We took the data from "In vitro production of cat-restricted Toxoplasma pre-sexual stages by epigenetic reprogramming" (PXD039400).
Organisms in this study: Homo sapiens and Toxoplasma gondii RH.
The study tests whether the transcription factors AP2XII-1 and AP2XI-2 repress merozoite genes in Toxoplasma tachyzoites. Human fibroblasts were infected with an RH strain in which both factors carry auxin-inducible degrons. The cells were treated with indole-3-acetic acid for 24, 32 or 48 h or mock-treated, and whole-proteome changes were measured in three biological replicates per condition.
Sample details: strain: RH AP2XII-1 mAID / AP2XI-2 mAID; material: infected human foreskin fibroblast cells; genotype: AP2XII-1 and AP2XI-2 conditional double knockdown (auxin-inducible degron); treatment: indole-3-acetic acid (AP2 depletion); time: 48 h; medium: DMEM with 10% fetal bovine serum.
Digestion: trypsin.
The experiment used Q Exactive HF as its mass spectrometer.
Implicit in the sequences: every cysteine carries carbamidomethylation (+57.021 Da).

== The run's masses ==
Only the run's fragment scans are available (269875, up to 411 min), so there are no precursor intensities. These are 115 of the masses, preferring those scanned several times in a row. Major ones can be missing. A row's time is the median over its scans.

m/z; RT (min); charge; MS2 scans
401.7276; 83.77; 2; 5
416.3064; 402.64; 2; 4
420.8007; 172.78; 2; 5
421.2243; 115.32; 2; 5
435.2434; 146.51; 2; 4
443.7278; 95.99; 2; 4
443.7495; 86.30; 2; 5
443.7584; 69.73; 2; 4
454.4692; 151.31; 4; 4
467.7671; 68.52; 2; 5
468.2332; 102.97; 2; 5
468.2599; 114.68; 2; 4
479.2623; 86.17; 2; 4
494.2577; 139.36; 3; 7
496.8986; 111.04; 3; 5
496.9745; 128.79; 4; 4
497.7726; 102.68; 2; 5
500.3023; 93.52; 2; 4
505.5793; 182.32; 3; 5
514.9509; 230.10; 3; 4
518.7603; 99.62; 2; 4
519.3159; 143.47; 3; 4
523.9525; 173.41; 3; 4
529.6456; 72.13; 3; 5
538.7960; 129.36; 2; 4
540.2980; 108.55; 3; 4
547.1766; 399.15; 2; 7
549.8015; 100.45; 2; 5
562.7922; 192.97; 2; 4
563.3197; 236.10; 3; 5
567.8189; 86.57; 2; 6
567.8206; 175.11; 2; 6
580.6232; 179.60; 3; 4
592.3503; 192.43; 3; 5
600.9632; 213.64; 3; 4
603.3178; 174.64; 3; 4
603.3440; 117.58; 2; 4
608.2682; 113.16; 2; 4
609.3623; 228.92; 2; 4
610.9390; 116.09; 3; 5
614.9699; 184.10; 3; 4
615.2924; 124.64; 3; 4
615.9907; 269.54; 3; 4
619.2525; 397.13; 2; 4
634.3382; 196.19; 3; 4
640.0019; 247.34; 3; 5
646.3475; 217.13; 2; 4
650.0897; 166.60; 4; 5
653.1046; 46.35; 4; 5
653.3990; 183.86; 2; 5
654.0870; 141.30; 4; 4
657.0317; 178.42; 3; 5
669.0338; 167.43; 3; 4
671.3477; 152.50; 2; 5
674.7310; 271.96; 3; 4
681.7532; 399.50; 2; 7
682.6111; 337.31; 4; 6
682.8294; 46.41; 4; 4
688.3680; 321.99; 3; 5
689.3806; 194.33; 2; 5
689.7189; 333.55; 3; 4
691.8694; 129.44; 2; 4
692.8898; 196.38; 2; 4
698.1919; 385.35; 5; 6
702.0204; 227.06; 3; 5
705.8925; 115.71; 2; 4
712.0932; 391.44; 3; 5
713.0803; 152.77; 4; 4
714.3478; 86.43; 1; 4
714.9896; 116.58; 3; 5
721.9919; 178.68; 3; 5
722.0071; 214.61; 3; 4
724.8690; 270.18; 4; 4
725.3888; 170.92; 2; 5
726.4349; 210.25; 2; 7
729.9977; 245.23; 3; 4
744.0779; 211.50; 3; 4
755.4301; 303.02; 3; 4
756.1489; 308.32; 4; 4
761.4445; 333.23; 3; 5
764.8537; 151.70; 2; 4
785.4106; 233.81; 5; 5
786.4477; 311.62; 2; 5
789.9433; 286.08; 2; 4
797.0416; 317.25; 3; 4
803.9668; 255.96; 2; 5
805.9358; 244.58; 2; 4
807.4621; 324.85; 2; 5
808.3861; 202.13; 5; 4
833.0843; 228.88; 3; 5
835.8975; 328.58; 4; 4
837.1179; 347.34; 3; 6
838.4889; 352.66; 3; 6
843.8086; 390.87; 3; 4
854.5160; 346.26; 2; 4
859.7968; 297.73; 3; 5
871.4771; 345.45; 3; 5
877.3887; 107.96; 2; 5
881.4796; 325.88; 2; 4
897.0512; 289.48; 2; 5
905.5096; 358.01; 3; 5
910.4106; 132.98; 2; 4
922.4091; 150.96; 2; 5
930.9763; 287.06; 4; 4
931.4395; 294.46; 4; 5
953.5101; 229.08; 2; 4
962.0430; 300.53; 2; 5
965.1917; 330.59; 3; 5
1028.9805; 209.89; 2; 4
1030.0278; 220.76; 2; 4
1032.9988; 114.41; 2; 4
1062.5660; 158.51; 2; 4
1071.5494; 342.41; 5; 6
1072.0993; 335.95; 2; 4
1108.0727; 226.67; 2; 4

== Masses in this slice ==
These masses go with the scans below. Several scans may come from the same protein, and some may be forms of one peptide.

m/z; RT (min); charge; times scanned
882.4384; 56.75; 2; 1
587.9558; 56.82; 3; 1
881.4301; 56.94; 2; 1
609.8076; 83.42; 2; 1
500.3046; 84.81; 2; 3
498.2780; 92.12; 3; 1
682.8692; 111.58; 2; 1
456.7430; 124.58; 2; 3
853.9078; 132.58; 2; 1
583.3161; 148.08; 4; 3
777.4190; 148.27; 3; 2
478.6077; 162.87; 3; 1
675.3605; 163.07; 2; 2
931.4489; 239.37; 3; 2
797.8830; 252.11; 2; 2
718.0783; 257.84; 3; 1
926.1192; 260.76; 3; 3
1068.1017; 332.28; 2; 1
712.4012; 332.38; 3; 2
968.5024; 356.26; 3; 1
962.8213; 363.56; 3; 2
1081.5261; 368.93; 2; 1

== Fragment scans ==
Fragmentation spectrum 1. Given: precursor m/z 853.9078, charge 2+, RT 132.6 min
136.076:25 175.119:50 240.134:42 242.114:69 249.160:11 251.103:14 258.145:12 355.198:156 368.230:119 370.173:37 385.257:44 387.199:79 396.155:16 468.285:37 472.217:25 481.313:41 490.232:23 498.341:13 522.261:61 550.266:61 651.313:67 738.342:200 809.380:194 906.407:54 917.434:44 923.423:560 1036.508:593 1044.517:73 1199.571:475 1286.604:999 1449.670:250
Putative IDs:
  GSLYSYLNASTYPDR, 99%
Source protein: Peptidase M16 inactive domain-containing protein (TGRH88_047260, A0A7J6K1V2, Toxoplasma gondii)
Assigned peaks:
y11 1286.604
y9 1036.508
y8 923.423
y10 1199.571
y12 1449.670
y6 738.342
y7 809.380
y3 387.199
y5 651.313
y4 550.266
y1 175.119
b3-H2O 240.134
y3-NH3 370.173
imm Y 136.076
b5-H2O 490.232
YS internal 251.103
b3 258.145

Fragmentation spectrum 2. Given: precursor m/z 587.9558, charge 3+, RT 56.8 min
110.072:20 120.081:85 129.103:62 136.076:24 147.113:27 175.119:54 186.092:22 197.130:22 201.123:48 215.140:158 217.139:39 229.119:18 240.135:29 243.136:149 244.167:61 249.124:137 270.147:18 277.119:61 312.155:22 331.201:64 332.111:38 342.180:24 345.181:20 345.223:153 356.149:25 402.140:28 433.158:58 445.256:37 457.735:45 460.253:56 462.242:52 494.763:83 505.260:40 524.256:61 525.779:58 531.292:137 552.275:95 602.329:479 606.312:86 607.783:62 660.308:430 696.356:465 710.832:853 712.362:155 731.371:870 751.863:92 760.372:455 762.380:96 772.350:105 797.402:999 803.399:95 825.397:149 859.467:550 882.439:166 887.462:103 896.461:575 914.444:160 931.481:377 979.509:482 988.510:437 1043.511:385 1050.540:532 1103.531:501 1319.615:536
Putative IDs:
  LEVTSEDEKEAADAVR, 99%
Source protein: Peptidase M16 inactive domain-containing protein (TGRH88_047260, A0A7J6K1V2, Toxoplasma gondii)
Assigned peaks:
y7 731.371
y13^2 710.832
y8 859.467
y12 1319.615
y10 1103.531
y6 602.329
y14^2 760.372
y9 988.510
y12^2 660.308
a2 215.140
y3 345.223
b2 243.136
y5 531.292
y10^2 552.275
y14-NH3^2 751.863
y9^2 494.763
b11-NH3^2 607.783
TSED internal 433.158
y4 460.253
y1 175.119
VT internal 201.123
SED internal 332.111
EV internal 229.119
Probable co-eluting peptide: FEAGNMAM[Oxidation]VTGGHNVGR, 3+, precursor 588.61. Ions: b2 277.119, y4 445.256, y7 696.356, y8 797.402, y10 1043.511

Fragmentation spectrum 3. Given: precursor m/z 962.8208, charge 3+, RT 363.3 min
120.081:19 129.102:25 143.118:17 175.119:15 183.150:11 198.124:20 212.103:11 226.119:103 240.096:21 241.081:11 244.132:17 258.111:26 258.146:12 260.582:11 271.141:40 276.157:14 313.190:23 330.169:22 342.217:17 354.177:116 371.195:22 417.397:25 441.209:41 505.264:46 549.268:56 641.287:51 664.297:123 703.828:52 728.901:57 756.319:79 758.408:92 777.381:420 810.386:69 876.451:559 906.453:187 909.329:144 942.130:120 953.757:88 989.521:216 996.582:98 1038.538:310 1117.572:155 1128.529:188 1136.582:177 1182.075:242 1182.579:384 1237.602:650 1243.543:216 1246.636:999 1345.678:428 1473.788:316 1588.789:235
Putative IDs:
  GIPQQSAEDSSVVDKVEQIVLDCLEK, 90%
Source protein: Peptidase M16 inactive domain-containing protein (TGRH88_047260, A0A7J6K1V2, Toxoplasma gondii)
Assigned peaks:
y10 1246.636
y22-NH3^2 1237.602
y7 876.451
y11 1345.678
y6 777.381
y21^2 iso1 1182.579
y12 1473.788
y18^2 1038.538
y21^2 1182.075
y8 989.521
y9 1117.572
y5 664.297
PQQ internal 354.177
PQ internal 226.119
y12-NH3^2 728.901
y4 549.268
PQQSAE internal 641.287
PQQS internal 441.209
y1-H2O 129.102
PQ-CO internal 198.124
a2 143.118
y2 276.157
y2-H2O 258.146

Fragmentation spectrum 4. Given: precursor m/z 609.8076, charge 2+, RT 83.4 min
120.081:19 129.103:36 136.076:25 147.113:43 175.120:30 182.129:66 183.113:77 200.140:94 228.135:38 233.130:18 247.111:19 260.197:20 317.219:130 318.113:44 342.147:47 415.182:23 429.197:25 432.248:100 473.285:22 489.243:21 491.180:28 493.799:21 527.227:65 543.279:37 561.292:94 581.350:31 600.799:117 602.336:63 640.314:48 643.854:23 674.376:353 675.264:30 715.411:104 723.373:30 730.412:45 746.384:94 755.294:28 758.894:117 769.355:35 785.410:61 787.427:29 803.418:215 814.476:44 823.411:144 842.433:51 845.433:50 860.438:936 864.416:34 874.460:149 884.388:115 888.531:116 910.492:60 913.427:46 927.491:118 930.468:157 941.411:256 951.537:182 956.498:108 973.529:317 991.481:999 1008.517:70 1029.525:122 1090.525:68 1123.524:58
Putative IDs:
  QVMGELEDGLK, 99%
Source protein: Peptidase M16 inactive domain-containing protein (TGRH88_047260, A0A7J6K1V2, Toxoplasma gondii)
Assigned peaks:
y9 991.481
y8 860.438
y6 674.376
b9-H2O 941.411
y7 803.418
y3 317.219
parent-H2O^2 600.799
b8-H2O 884.388
y4 432.248
a2 200.140
y5 561.292
b5-H2O 527.227
y7-H2O 785.410
y8-H2O 842.433
b6-H2O 640.314
b3-NH3 342.147
MGE internal 318.113
y1 147.113
b2 228.135
y5-H2O 543.279
y1-H2O 129.103
b7-H2O 769.355
GELE internal 429.197
LEDG internal 415.182
y2 260.197

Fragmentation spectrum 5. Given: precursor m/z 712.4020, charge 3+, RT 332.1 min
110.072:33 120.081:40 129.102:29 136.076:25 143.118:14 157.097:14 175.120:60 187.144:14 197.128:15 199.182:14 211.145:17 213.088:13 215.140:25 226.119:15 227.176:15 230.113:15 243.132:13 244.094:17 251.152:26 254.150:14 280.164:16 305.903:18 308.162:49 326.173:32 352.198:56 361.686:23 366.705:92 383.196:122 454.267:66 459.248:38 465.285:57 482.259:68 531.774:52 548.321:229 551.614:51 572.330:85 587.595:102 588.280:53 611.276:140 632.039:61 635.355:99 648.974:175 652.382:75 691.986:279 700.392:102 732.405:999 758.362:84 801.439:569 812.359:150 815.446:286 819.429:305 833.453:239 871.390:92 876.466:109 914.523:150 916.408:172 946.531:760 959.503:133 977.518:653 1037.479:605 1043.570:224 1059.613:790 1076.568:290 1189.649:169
Putative IDs:
  [Gln->pyro-Glu]-QTLGVLTHLLVGTSPSPLYR, 99%
Source protein: Peptidase M16 inactive domain-containing protein (TGRH88_047260, A0A7J6K1V2, Toxoplasma gondii)
Assigned peaks:
y6 732.405
b10 1059.613
b9 946.531
y9 977.518
y7-H2O 801.439
y7 819.429
y10 1076.568
b8-H2O 815.446
b8 833.453
y4 548.321
y11 1189.649
y9-H2O 959.503
b4 383.196
y5 635.355
y6^2 366.705
b5 482.259
a5 454.267
y1 175.120
LTHL internal 465.285
LTH internal 352.198
b3-H2O 308.162
imm H 110.072
b3 326.173
GV-CO internal 129.102
imm Y 136.076
TL internal 215.140
PL internal 211.145
LL internal 227.176
TL-H2O internal 197.128
LL-CO internal 199.182
GV internal 157.097
TL-CO internal 187.144
b2 213.088
Probable co-eluting peptide: HLNRPTLDDSSEEEHAIEITTQEITQLFHR, 5+, precursor 712.76. Ions: b2 251.152, y3 459.248, y4 572.330, y5 700.392, y7 914.523, y8 1043.570

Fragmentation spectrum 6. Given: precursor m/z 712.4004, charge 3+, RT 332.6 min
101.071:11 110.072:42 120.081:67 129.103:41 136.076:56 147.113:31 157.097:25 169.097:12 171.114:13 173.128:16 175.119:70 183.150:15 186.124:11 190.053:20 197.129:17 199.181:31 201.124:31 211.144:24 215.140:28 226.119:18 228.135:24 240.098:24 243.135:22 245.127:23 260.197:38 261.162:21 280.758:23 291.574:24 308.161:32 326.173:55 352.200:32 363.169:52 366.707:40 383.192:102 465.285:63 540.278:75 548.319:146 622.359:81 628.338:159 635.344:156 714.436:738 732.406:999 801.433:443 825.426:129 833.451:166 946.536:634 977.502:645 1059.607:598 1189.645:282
The same precursor as scan 5. Shared peaks include scan 5's b10, y1, y4, y5, y6, y6^2, y9 and y11.
Putative IDs:
  [Gln->pyro-Glu]-QTLGVLTHLLVGTSPSPLYR, 99%
Source protein: Peptidase M16 inactive domain-containing protein (TGRH88_047260, A0A7J6K1V2, Toxoplasma gondii)
Assigned peaks:
y6 732.406
y9 977.502
b9 946.536
b10 1059.607
y7-H2O 801.433
y11 1189.645
b8 833.451
y5 635.344
y4 548.319
b4 383.192
y1 175.119
LTHL internal 465.285
imm Y 136.076
b3 326.173
imm H 110.072
GV-CO internal 129.103
y6^2 366.707
LTH internal 352.200
b3-H2O 308.161
TL internal 215.140
GV internal 157.097
PL internal 211.144
TL-H2O internal 197.129
PL-CO internal 183.150
LG internal 171.114
imm Q 101.071

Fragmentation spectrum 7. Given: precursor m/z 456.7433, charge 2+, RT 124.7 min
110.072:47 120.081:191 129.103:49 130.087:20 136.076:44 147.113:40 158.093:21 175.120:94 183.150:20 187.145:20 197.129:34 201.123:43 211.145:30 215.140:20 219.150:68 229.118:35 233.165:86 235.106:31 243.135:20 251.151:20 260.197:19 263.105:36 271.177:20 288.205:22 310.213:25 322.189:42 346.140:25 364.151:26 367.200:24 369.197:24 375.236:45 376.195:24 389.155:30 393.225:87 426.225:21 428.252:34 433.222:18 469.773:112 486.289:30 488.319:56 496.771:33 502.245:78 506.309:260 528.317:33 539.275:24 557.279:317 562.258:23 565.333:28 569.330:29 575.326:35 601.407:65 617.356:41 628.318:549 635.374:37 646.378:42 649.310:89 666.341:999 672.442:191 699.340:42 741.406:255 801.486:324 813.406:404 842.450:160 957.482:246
Putative IDs:
  VFCIAFR, 99%
Source protein: Peptidase M16 inactive domain-containing protein (TGRH88_047260, A0A7J6K1V2, Toxoplasma gondii)
Assigned peaks:
y5 666.341
y6 813.406
y4 506.309
imm F 120.081
y1 175.120
y5-NH3 649.310
y3 393.225
b4-H2O 502.245
a2 219.150
y2 322.189
y3-NH3 376.195
y1-NH3 158.093

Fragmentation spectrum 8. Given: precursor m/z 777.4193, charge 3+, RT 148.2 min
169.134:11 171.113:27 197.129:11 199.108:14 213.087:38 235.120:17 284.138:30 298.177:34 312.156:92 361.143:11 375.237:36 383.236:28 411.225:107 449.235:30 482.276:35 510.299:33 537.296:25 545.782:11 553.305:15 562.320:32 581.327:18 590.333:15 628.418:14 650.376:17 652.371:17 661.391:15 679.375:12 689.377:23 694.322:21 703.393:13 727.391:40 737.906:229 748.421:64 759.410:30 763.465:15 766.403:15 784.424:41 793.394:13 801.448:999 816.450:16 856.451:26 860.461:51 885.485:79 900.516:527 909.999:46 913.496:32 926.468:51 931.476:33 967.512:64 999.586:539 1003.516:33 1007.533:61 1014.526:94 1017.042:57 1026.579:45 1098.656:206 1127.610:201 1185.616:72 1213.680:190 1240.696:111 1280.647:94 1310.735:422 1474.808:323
Putative IDs:
  TPVVDSTGVPHILEHSVLSGSAK, 99%
Source protein: Peptidase M16 inactive domain-containing protein (TGRH88_047260, A0A7J6K1V2, Toxoplasma gondii)
Assigned peaks:
y14 1474.808
y14^2 737.906
y11 1127.610
y12 1240.696
PVVD internal 411.225
y10 1014.526
y9 885.485
b12-H2O 1185.616
y8 748.421
y19^2 967.512
y20^2 1017.042
y18^2 909.999
PHILEH internal 727.391
b3 298.177
y6 562.320
y5 449.235
a2 171.113
b9 856.451
y13^2 689.377
PHILE internal 590.333
y7 661.391
b2 199.108
b11^2 545.782

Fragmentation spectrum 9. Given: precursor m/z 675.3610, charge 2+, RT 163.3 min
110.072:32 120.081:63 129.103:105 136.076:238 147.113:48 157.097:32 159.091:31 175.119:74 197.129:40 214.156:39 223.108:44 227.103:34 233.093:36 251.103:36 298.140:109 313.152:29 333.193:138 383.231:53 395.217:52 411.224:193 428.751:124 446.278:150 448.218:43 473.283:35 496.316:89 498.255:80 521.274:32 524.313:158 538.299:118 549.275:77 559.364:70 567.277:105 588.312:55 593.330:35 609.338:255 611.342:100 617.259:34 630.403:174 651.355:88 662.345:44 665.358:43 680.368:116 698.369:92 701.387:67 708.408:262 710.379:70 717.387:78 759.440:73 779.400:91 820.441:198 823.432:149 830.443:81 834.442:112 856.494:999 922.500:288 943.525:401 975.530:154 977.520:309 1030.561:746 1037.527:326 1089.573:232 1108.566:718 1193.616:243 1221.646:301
Putative IDs:
  GVYSSPEALLWK, 99%
Source protein: Peptidase M16 inactive domain-containing protein (TGRH88_047260, A0A7J6K1V2, Toxoplasma gondii)
Assigned peaks:
y7 856.494
y9 1030.561
y8 943.525
y10 1193.616
imm Y 136.076
PEAL internal 411.224
y5 630.403
y3 446.278
y2 333.193
y7^2 428.751
PEA internal 298.140
a2 129.103
y6 759.440
y4 559.364
y10-H2O^2 588.312
y1 147.113
b2 157.097
imm W 159.091

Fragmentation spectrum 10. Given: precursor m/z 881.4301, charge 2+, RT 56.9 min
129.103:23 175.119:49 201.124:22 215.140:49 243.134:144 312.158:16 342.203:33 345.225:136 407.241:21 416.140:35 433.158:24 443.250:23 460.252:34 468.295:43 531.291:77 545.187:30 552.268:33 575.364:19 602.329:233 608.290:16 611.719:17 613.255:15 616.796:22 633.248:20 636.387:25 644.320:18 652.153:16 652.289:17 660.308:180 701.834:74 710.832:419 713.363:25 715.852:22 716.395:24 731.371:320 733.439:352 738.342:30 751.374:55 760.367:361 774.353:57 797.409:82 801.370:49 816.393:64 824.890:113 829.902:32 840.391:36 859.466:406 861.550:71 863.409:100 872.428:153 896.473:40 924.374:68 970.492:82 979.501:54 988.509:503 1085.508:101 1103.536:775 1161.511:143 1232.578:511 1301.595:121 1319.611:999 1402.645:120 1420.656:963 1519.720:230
The same neutral mass as scan 2, at another charge and at about the same time. Shared peaks include that scan's y8, y9, y10, y10^2, y12, y12^2, y13^2 and y14^2.
Putative IDs:
  LEVTSEDEKEAADAVR, 99%
Source protein: Peptidase M16 inactive domain-containing protein (TGRH88_047260, A0A7J6K1V2, Toxoplasma gondii)
Assigned peaks:
y12 1319.611
y13 1420.656
y10 1103.536
y11 1232.578
y9 988.509
y13^2 710.832
y8 859.466
y14^2 760.367
y7 731.371
y6 602.329
y14 1519.720
y12^2 660.308
parent-H2O^2 872.428
b2 243.134
y3 345.225
y12-H2O 1301.595
y13-H2O 1402.645
y15^2 824.890
y9-H2O 970.492
y5 531.291
y13-H2O^2 701.834
b7 774.353
y1 175.119
a2 215.140
y4 460.252
y10^2 552.268
b3 342.203
y7-H2O 713.363
TSED internal 433.158
b4 443.250
y11^2 616.796
VT internal 201.124

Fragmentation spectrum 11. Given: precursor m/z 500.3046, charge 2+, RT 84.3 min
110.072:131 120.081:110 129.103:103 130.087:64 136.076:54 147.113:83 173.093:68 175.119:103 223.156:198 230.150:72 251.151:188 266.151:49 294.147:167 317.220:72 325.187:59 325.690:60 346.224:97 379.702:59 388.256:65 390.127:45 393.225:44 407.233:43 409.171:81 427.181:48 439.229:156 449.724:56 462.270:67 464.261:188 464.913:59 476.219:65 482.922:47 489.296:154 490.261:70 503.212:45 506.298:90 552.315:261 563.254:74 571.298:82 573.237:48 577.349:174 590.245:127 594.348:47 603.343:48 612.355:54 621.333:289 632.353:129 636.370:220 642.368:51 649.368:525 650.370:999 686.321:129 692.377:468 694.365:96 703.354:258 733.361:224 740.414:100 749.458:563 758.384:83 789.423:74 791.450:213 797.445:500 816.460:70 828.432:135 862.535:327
Putative IDs:
  HLIFTAGLK, 99%
Source protein: Peptidase M16 inactive domain-containing protein (TGRH88_047260, A0A7J6K1V2, Toxoplasma gondii)
Assigned peaks:
y7 749.458
y8 862.535
y6 636.370
a2 223.156
b2 251.151
y5 489.296
imm H 110.072
imm F 120.081
y1-H2O 129.103
b7 740.414
b3-H2O 346.224
y1 147.113
y3 317.220
y4 388.256
y1-NH3 130.087
b5 612.355
b5-H2O 594.348

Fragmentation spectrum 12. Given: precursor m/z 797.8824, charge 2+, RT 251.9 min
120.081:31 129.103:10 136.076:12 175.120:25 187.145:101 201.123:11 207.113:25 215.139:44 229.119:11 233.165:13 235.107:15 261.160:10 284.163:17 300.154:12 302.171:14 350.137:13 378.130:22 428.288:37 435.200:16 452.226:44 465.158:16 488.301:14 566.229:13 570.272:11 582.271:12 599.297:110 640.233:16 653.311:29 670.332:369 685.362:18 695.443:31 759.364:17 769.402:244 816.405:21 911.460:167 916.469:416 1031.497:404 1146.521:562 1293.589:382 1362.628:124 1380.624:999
Putative IDs:
  TLSFDDFVAFYNR, 99%
Source protein: Peptidase M16 inactive domain-containing protein (TGRH88_047260, A0A7J6K1V2, Toxoplasma gondii)
Assigned peaks:
y11 1380.624
y9 1146.521
y7 916.469
y8 1031.497
y10 1293.589
y5 670.332
y6 769.402
y4 599.297
a2 187.145
y3 452.226
b2 215.139
imm F 120.081
y5-NH3 653.311
SF-CO internal 207.113
y1 175.120
FDD internal 378.130
b3-H2O 284.163
y3-NH3 435.200
SF internal 235.107
b3 302.171
SFD internal 350.137
y4-NH3 582.271
imm Y 136.076
LS internal 201.123

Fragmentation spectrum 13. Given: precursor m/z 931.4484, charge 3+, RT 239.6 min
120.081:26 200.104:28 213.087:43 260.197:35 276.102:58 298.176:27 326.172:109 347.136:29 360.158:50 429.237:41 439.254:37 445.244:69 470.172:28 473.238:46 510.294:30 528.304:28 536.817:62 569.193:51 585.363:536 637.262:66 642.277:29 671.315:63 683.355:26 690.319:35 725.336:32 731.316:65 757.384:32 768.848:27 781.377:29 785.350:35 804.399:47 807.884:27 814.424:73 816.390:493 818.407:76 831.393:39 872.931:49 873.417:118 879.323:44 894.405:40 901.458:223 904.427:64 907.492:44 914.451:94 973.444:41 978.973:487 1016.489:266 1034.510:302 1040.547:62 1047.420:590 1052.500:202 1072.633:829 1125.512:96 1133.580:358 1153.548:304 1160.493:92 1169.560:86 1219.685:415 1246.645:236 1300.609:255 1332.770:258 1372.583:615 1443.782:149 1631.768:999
Putative IDs:
  AQM[Oxidation]QTLFPDIPAYFHDSGGDPEVIK, 99%
Source protein: Peptidase M16 inactive domain-containing protein (TGRH88_047260, A0A7J6K1V2, Toxoplasma gondii)
Assigned peaks:
y15 1631.768
y5 585.363
y15^2 816.390
y18^2 978.973
y11 1153.548
y10 1016.489
y12 1300.609
y9 901.458
y19^2 1052.500
PDI internal 326.172
y8 814.424
IPAY internal 445.244
PAYFHD internal 731.316
b6-H2O 671.315
QM[Oxidation] internal 276.102
FPD internal 360.158
y16^2 872.931
LFPD internal 473.238
PD internal 213.087
PEVI internal 439.254
y2 260.197
b3 347.136
b2 200.104
y15-NH3^2 807.884
imm F 120.081
y6-NH3 683.355

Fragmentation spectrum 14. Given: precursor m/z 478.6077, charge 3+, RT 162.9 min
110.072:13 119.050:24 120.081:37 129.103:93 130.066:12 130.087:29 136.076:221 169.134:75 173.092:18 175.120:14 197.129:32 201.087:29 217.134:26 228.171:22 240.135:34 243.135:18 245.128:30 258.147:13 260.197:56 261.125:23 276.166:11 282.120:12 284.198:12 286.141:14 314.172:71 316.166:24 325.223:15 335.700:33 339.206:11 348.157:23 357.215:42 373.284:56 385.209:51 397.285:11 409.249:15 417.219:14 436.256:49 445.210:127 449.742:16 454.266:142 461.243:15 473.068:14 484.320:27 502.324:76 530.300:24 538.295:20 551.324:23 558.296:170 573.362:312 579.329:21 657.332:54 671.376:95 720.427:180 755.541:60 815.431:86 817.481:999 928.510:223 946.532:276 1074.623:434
Putative IDs:
  YPVKEPFAELLK, 99%
Source protein: Peptidase M16 inactive domain-containing protein (TGRH88_047260, A0A7J6K1V2, Toxoplasma gondii)
Assigned peaks:
y7 817.481
y9 1074.623
y5 573.362
y8 946.532
y8-H2O 928.510
imm Y 136.076
y6 720.427
PFAEL internal 558.296
PVKE internal 454.266
EPFA internal 445.210
PFAELL internal 671.376
y1-H2O 129.103
y4 502.324
PV-CO internal 169.134
AEL internal 314.172
y2 260.197
y3 373.284
VKE internal 357.215
imm F 120.081
KE-H2O internal 240.135
PV internal 197.129
PF internal 245.128
y1-NH3 130.087
AE internal 201.087
y4-H2O 484.320
PF-CO internal 217.134
PFA internal 316.166
b2 261.125
FAE internal 348.157
PVKEP internal 551.324
VK internal 228.171
EL internal 243.135
AE-CO internal 173.092
y7^2 409.249
FAEL internal 461.243
PVK internal 325.223
KE internal 258.147
VKE-H2O internal 339.206

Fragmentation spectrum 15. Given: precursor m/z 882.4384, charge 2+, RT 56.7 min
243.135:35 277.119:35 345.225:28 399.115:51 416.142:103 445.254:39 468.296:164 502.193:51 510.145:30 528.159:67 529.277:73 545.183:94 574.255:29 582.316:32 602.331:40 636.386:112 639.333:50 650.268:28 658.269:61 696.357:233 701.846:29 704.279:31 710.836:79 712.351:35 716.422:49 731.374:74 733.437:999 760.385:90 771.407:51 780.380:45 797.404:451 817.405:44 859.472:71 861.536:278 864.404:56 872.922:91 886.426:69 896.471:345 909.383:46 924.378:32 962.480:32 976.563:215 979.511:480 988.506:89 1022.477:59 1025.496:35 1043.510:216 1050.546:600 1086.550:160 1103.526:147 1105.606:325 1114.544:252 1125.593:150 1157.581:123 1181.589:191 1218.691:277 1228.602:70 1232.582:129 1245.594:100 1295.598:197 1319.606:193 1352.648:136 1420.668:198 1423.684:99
Putative IDs:
  LEVTSEDEKEAADAVR at M+2, 90%
Source protein: Peptidase M16 inactive domain-containing protein (TGRH88_047260, A0A7J6K1V2, Toxoplasma gondii)
Assigned peaks:
y13 1420.668
y12 1319.606
y10 1103.526
y11 1232.582
parent-NH3^2 872.922
y9 988.506
y13^2 710.836
y7 731.374
y8 859.472
y6 602.331
b2 243.135
y3 345.225

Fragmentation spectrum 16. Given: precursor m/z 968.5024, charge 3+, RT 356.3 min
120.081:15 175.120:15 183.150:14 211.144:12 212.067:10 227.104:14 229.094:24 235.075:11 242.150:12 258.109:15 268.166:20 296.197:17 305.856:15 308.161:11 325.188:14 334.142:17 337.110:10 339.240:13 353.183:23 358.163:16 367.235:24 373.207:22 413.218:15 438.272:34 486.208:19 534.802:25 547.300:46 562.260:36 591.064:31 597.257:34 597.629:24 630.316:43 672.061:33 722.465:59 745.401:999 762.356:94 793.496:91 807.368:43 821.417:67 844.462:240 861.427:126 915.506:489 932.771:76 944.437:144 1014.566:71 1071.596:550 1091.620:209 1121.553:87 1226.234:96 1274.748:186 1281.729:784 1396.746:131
Putative IDs:
  EQLEDFVTVSM[Oxidation]VLDPLGVAVPTPFQR, 90%
Source protein: Peptidase M16 inactive domain-containing protein (TGRH88_047260, A0A7J6K1V2, Toxoplasma gondii)
Assigned peaks:
y6 745.401
y12 1281.729
y10 1071.596
y8 915.506
y7 844.462
b8-H2O 944.437
y13 1396.746
y9 1014.566
y4 547.300
PLGVA internal 438.272
b5-H2O 597.257
PLGV internal 367.235
b3-H2O 353.183
y6^2 373.207
PLG internal 268.166
VSM[Oxidation] internal 334.142
LED internal 358.163
imm F 120.081
y1 175.120
b2 258.109
PL-CO internal 183.150
PL internal 211.144
QL internal 242.150
SM[Oxidation] internal 235.075

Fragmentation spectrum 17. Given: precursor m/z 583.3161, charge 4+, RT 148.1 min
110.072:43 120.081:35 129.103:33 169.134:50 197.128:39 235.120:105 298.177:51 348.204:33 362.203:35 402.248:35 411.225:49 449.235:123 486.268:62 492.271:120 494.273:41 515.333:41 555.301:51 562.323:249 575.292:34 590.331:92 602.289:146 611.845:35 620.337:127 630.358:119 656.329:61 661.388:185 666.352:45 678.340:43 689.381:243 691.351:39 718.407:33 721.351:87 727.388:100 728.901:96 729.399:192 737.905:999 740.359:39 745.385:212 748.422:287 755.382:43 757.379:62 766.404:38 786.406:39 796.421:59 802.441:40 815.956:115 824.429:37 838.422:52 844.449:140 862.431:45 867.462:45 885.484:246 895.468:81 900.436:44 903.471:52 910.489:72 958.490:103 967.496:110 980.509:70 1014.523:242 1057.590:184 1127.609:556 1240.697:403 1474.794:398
Same neutral mass as scan 8, in a different charge state and at about the same time. Shared peaks include scan 8's y9, y10, y11, y12, y13^2, y14, y14^2 and y19^2.
Putative IDs:
  TPVVDSTGVPHILEHSVLSGSAK, 99%
Source protein: Peptidase M16 inactive domain-containing protein (TGRH88_047260, A0A7J6K1V2, Toxoplasma gondii)
Assigned peaks:
y14^2 737.905
y11 1127.609
y12 1240.697
y14 1474.794
y8 748.422
y6 562.323
y9 885.484
y13^2 689.381
y10 1014.523
y14-NH3^2 729.399
y7 661.388
y5 449.235
y14^3 492.271
y16^2 815.956
y19^2 967.496
PH internal 235.120
y19-H2O^2 958.490
PHILEH internal 727.388
y14-H2O^2 728.901
PHILE internal 590.331
b8 757.379
b9-H2O 838.422
y11-H2O^2 555.301
b3 298.177
PV-CO internal 169.134
PVVD internal 411.225
y9-H2O 867.462
imm H 110.072
PV internal 197.128
y4 362.203
y12-H2O^2 611.845
y1-H2O 129.103
PHI internal 348.204

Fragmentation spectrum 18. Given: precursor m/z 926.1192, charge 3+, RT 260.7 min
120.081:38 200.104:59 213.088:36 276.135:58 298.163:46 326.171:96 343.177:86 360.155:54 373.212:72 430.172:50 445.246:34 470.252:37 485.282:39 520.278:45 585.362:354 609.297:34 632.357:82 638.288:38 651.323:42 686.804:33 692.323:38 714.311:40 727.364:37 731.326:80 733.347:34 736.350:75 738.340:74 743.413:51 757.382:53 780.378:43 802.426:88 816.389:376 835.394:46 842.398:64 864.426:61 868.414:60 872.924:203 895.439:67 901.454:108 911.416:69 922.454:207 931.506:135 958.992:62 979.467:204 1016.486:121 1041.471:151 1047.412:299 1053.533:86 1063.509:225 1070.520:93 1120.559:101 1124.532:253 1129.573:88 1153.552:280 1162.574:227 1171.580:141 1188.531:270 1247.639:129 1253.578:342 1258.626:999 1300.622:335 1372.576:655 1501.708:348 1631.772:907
Relative to scan 13, the neutral mass is about 15.99 Da lighter. Recurring here: that scan's y5, y9, y10, y11, y12, y15, y15^2 and y16^2.
Putative IDs:
  AQMQTLFPDIPAYFHDSGGDPEVIK, 90%
Source protein: Peptidase M16 inactive domain-containing protein (TGRH88_047260, A0A7J6K1V2, Toxoplasma gondii)
Assigned peaks:
y15 1631.772
y15^2 816.389
y5 585.362
y12 1300.622
y11 1153.552
y16^2 872.924
y10 1016.486
y9 901.454
PDI internal 326.171
y16-NH3^2 864.426
b2 200.104
FPD internal 360.155
imm F 120.081
IPAY internal 445.246

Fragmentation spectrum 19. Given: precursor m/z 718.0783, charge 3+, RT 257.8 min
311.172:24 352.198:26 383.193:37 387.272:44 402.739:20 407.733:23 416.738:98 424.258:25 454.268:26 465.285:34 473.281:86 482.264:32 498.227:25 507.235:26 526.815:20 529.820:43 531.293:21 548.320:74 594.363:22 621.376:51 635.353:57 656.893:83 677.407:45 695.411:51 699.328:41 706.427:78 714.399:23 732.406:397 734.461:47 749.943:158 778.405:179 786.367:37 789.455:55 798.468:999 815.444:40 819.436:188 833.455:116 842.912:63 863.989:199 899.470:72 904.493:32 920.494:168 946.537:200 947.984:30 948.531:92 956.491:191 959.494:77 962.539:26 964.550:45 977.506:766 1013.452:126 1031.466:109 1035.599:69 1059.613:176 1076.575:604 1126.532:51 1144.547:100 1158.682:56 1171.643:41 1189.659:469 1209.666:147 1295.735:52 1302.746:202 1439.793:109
Compared with scan 5, the neutral mass is about 17.03 Da heavier. The peaks in common include that scan's y4, y5, y6, y7, y9, y10 and y11.
Putative IDs:
  QTLGVLTHLLVGTSPSPLYR, 99%
Source protein: Peptidase M16 inactive domain-containing protein (TGRH88_047260, A0A7J6K1V2, Toxoplasma gondii)
Assigned peaks:
y9 977.506
y10 1076.575
y11 1189.659
y6 732.406
y12 1302.746
b9-NH3 946.537
y7 819.436
b10-NH3 1059.613
b8-NH3 833.455
y13 1439.793
b8-H2O^2 416.738
b9-H2O^2 473.281
y9-H2O 959.494
y4 548.320
y5 635.353
b11-NH3 1158.682
b7-H2O 695.411
b10-H2O^2 529.820
y11-H2O 1171.643
b4-NH3 383.193
LTHL internal 465.285
b5-NH3 482.264
LTH internal 352.198
y6-H2O 714.399
b6-H2O 594.363
y4-NH3 531.293

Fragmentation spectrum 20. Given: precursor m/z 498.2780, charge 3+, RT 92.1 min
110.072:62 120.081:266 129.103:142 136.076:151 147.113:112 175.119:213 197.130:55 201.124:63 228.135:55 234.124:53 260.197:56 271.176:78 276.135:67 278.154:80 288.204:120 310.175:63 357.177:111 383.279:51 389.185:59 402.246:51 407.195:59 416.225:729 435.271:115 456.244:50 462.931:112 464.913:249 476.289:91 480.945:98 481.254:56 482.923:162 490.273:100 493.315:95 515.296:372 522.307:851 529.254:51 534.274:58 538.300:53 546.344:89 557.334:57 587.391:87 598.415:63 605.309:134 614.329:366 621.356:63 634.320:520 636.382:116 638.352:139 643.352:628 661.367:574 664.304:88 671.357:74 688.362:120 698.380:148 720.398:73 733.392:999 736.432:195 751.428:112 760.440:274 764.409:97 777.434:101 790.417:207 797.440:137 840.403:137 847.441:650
Putative IDs:
  KLAYQGVVLNEMK, 99%
Source protein: Peptidase M16 inactive domain-containing protein (TGRH88_047260, A0A7J6K1V2, Toxoplasma gondii)
Assigned peaks:
y6 733.392
b6-H2O 643.352
b6 661.367
y5 634.320
b7 760.440
imm Y 136.076
y1-H2O 129.103
y1 147.113
LNE internal 357.177
b4 476.289
y2 278.154
y3-H2O 389.185
y3 407.195
VLNE internal 456.244
Probable co-eluting peptide: FGFQVPGSR, 2+, precursor 497.76. Ions: y1 175.119, y4 416.225, y5 515.296, y7 790.417, y8 847.441

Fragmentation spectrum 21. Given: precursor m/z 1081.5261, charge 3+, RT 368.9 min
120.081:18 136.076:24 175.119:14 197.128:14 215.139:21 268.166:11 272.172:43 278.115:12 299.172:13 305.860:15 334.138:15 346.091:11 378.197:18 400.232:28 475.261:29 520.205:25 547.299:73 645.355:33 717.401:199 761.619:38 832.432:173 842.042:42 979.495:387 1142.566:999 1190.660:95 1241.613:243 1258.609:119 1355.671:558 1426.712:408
Putative IDs:
  TLYPVASANDEDFYNLANVYFDAVFQPR at M+3, 95%
Source protein: Peptidase M16 inactive domain-containing protein (TGRH88_047260, A0A7J6K1V2, Toxoplasma gondii)
Assigned peaks:
y9 1142.566
y11 1355.671
y12 1426.712
y8 979.495
y10 1241.613
y6 717.401
y7 832.432
y4 547.299
y2 272.172
b6 645.355
b4 475.261
y3 400.232
imm Y 136.076
b2 215.139
b3 378.197
imm F 120.081
FDA internal 334.138
y1 175.119
b2-H2O 197.128
NLA internal 299.172
YN internal 278.115
PVA internal 268.166

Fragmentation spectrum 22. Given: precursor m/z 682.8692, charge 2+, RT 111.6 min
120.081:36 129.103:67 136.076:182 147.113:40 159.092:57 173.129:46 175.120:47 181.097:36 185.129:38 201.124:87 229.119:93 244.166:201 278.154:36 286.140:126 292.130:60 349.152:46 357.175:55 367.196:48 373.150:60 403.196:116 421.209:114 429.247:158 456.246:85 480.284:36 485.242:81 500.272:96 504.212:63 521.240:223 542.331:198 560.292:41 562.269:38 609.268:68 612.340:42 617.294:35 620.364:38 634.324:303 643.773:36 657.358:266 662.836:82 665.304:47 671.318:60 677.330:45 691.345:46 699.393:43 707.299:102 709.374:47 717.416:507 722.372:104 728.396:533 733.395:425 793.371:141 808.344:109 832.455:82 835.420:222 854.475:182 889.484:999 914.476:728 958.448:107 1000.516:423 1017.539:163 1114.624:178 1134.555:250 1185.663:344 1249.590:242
Compared with scan 20, the neutral mass is about 128.09 Da lighter. The peaks in common include scan 20's y1, y2, y5 and y6.
Putative IDs:
  LAYQGVVLNEMK, 99%
Source protein: Peptidase M16 inactive domain-containing protein (TGRH88_047260, A0A7J6K1V2, Toxoplasma gondii)
Assigned peaks:
y8 889.484
y6 733.395
y9-NH3 1000.516
y5 634.324
y4 521.240
imm Y 136.076
y9 1017.539
y9-H2O^2 500.272
VLNE internal 456.246
y7 832.455
y1-H2O 129.103
y4-NH3 504.212
LNE internal 357.175
y6^2 367.196
YQG internal 349.152
y1 147.113
b2 185.129
y2 278.154
y5-NH3 617.294
Probable co-eluting peptide: VTEDGNQLAFIHPTSTLAK, 3+, precursor 681.36. Ions: b2 201.124, y6 620.364, y7 717.416, y8 854.475, y10 1114.624, y11 1185.663

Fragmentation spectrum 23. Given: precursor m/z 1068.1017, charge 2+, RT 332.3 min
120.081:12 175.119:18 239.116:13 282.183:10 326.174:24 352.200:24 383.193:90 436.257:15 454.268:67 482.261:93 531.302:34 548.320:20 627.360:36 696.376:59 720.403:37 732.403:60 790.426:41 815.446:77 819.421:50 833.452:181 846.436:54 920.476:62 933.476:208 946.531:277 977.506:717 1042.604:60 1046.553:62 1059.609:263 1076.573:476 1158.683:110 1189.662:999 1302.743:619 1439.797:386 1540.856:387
Same neutral mass as scan 5, at another charge and at about the same time. Recurring here: scan 5's b9, b10, y1, y4, y6, y9, y10 and y11.
Putative IDs:
  [Gln->pyro-Glu]-QTLGVLTHLLVGTSPSPLYR, 99%
Source protein: Peptidase M16 inactive domain-containing protein (TGRH88_047260, A0A7J6K1V2, Toxoplasma gondii)
Assigned peaks:
y11 1189.662
y9 977.506
y12 1302.743
y10 1076.573
y14 1540.856
y13 1439.797
b9 946.531
b10 1059.609
b8 833.452
b11 1158.683
b5 482.261
b4 383.193
b8-H2O 815.446
a5 454.268
y8 920.476
b10-NH3 1042.604
y6 732.403
y13^2 720.403
b3 326.174
LTH internal 352.200
y4 548.320
y1 175.119
TH internal 239.116

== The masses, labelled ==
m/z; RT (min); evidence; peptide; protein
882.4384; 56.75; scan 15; LEVTSEDEKEAADAVR at M+2; Peptidase M16 inactive domain-containing protein (A0A7J6K1V2)
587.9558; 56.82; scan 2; LEVTSEDEKEAADAVR; Peptidase M16 inactive domain-containing protein (A0A7J6K1V2)
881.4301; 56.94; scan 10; LEVTSEDEKEAADAVR; Peptidase M16 inactive domain-containing protein (A0A7J6K1V2)
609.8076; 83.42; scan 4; QVMGELEDGLK; Peptidase M16 inactive domain-containing protein (A0A7J6K1V2)
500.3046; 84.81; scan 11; HLIFTAGLK; Peptidase M16 inactive domain-containing protein (A0A7J6K1V2)
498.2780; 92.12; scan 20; KLAYQGVVLNEMK; Peptidase M16 inactive domain-containing protein (A0A7J6K1V2)
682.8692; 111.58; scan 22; LAYQGVVLNEMK; Peptidase M16 inactive domain-containing protein (A0A7J6K1V2)
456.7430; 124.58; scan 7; VFCIAFR; Peptidase M16 inactive domain-containing protein (A0A7J6K1V2)
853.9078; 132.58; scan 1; GSLYSYLNASTYPDR; Peptidase M16 inactive domain-containing protein (A0A7J6K1V2)
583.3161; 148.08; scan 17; TPVVDSTGVPHILEHSVLSGSAK; Peptidase M16 inactive domain-containing protein (A0A7J6K1V2)
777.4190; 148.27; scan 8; TPVVDSTGVPHILEHSVLSGSAK; Peptidase M16 inactive domain-containing protein (A0A7J6K1V2)
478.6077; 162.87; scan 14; YPVKEPFAELLK; Peptidase M16 inactive domain-containing protein (A0A7J6K1V2)
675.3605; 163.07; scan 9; GVYSSPEALLWK; Peptidase M16 inactive domain-containing protein (A0A7J6K1V2)
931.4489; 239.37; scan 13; AQM[Oxidation]QTLFPDIPAYFHDSGGDPEVIK; Peptidase M16 inactive domain-containing protein (A0A7J6K1V2)
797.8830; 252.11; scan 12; TLSFDDFVAFYNR; Peptidase M16 inactive domain-containing protein (A0A7J6K1V2)
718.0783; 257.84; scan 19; QTLGVLTHLLVGTSPSPLYR; Peptidase M16 inactive domain-containing protein (A0A7J6K1V2)
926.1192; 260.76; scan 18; AQMQTLFPDIPAYFHDSGGDPEVIK; Peptidase M16 inactive domain-containing protein (A0A7J6K1V2)
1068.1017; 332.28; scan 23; [Gln->pyro-Glu]-QTLGVLTHLLVGTSPSPLYR; Peptidase M16 inactive domain-containing protein (A0A7J6K1V2)
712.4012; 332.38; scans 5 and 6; [Gln->pyro-Glu]-QTLGVLTHLLVGTSPSPLYR; Peptidase M16 inactive domain-containing protein (A0A7J6K1V2)
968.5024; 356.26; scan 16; EQLEDFVTVSM[Oxidation]VLDPLGVAVPTPFQR; Peptidase M16 inactive domain-containing protein (A0A7J6K1V2)
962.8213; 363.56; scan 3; GIPQQSAEDSSVVDKVEQIVLDCLEK; Peptidase M16 inactive domain-containing protein (A0A7J6K1V2)
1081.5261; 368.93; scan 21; TLYPVASANDEDFYNLANVYFDAVFQPR at M+3; Peptidase M16 inactive domain-containing protein (A0A7J6K1V2)

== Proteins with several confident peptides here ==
- Scans 1, 2, 3, 4, 5, 6, 7, 8, 9, 10, 11, 12, 13, 14, 15, 16, 17, 18, 19, 20, 21, 22 and 23: 16 peptides of Peptidase M16 inactive domain-containing protein (TGRH88_047260, A0A7J6K1V2, Toxoplasma gondii). These scans cover residues 685-769, 784-799, 815-877, 945-990 and 1000-1045 of its 1742 residues.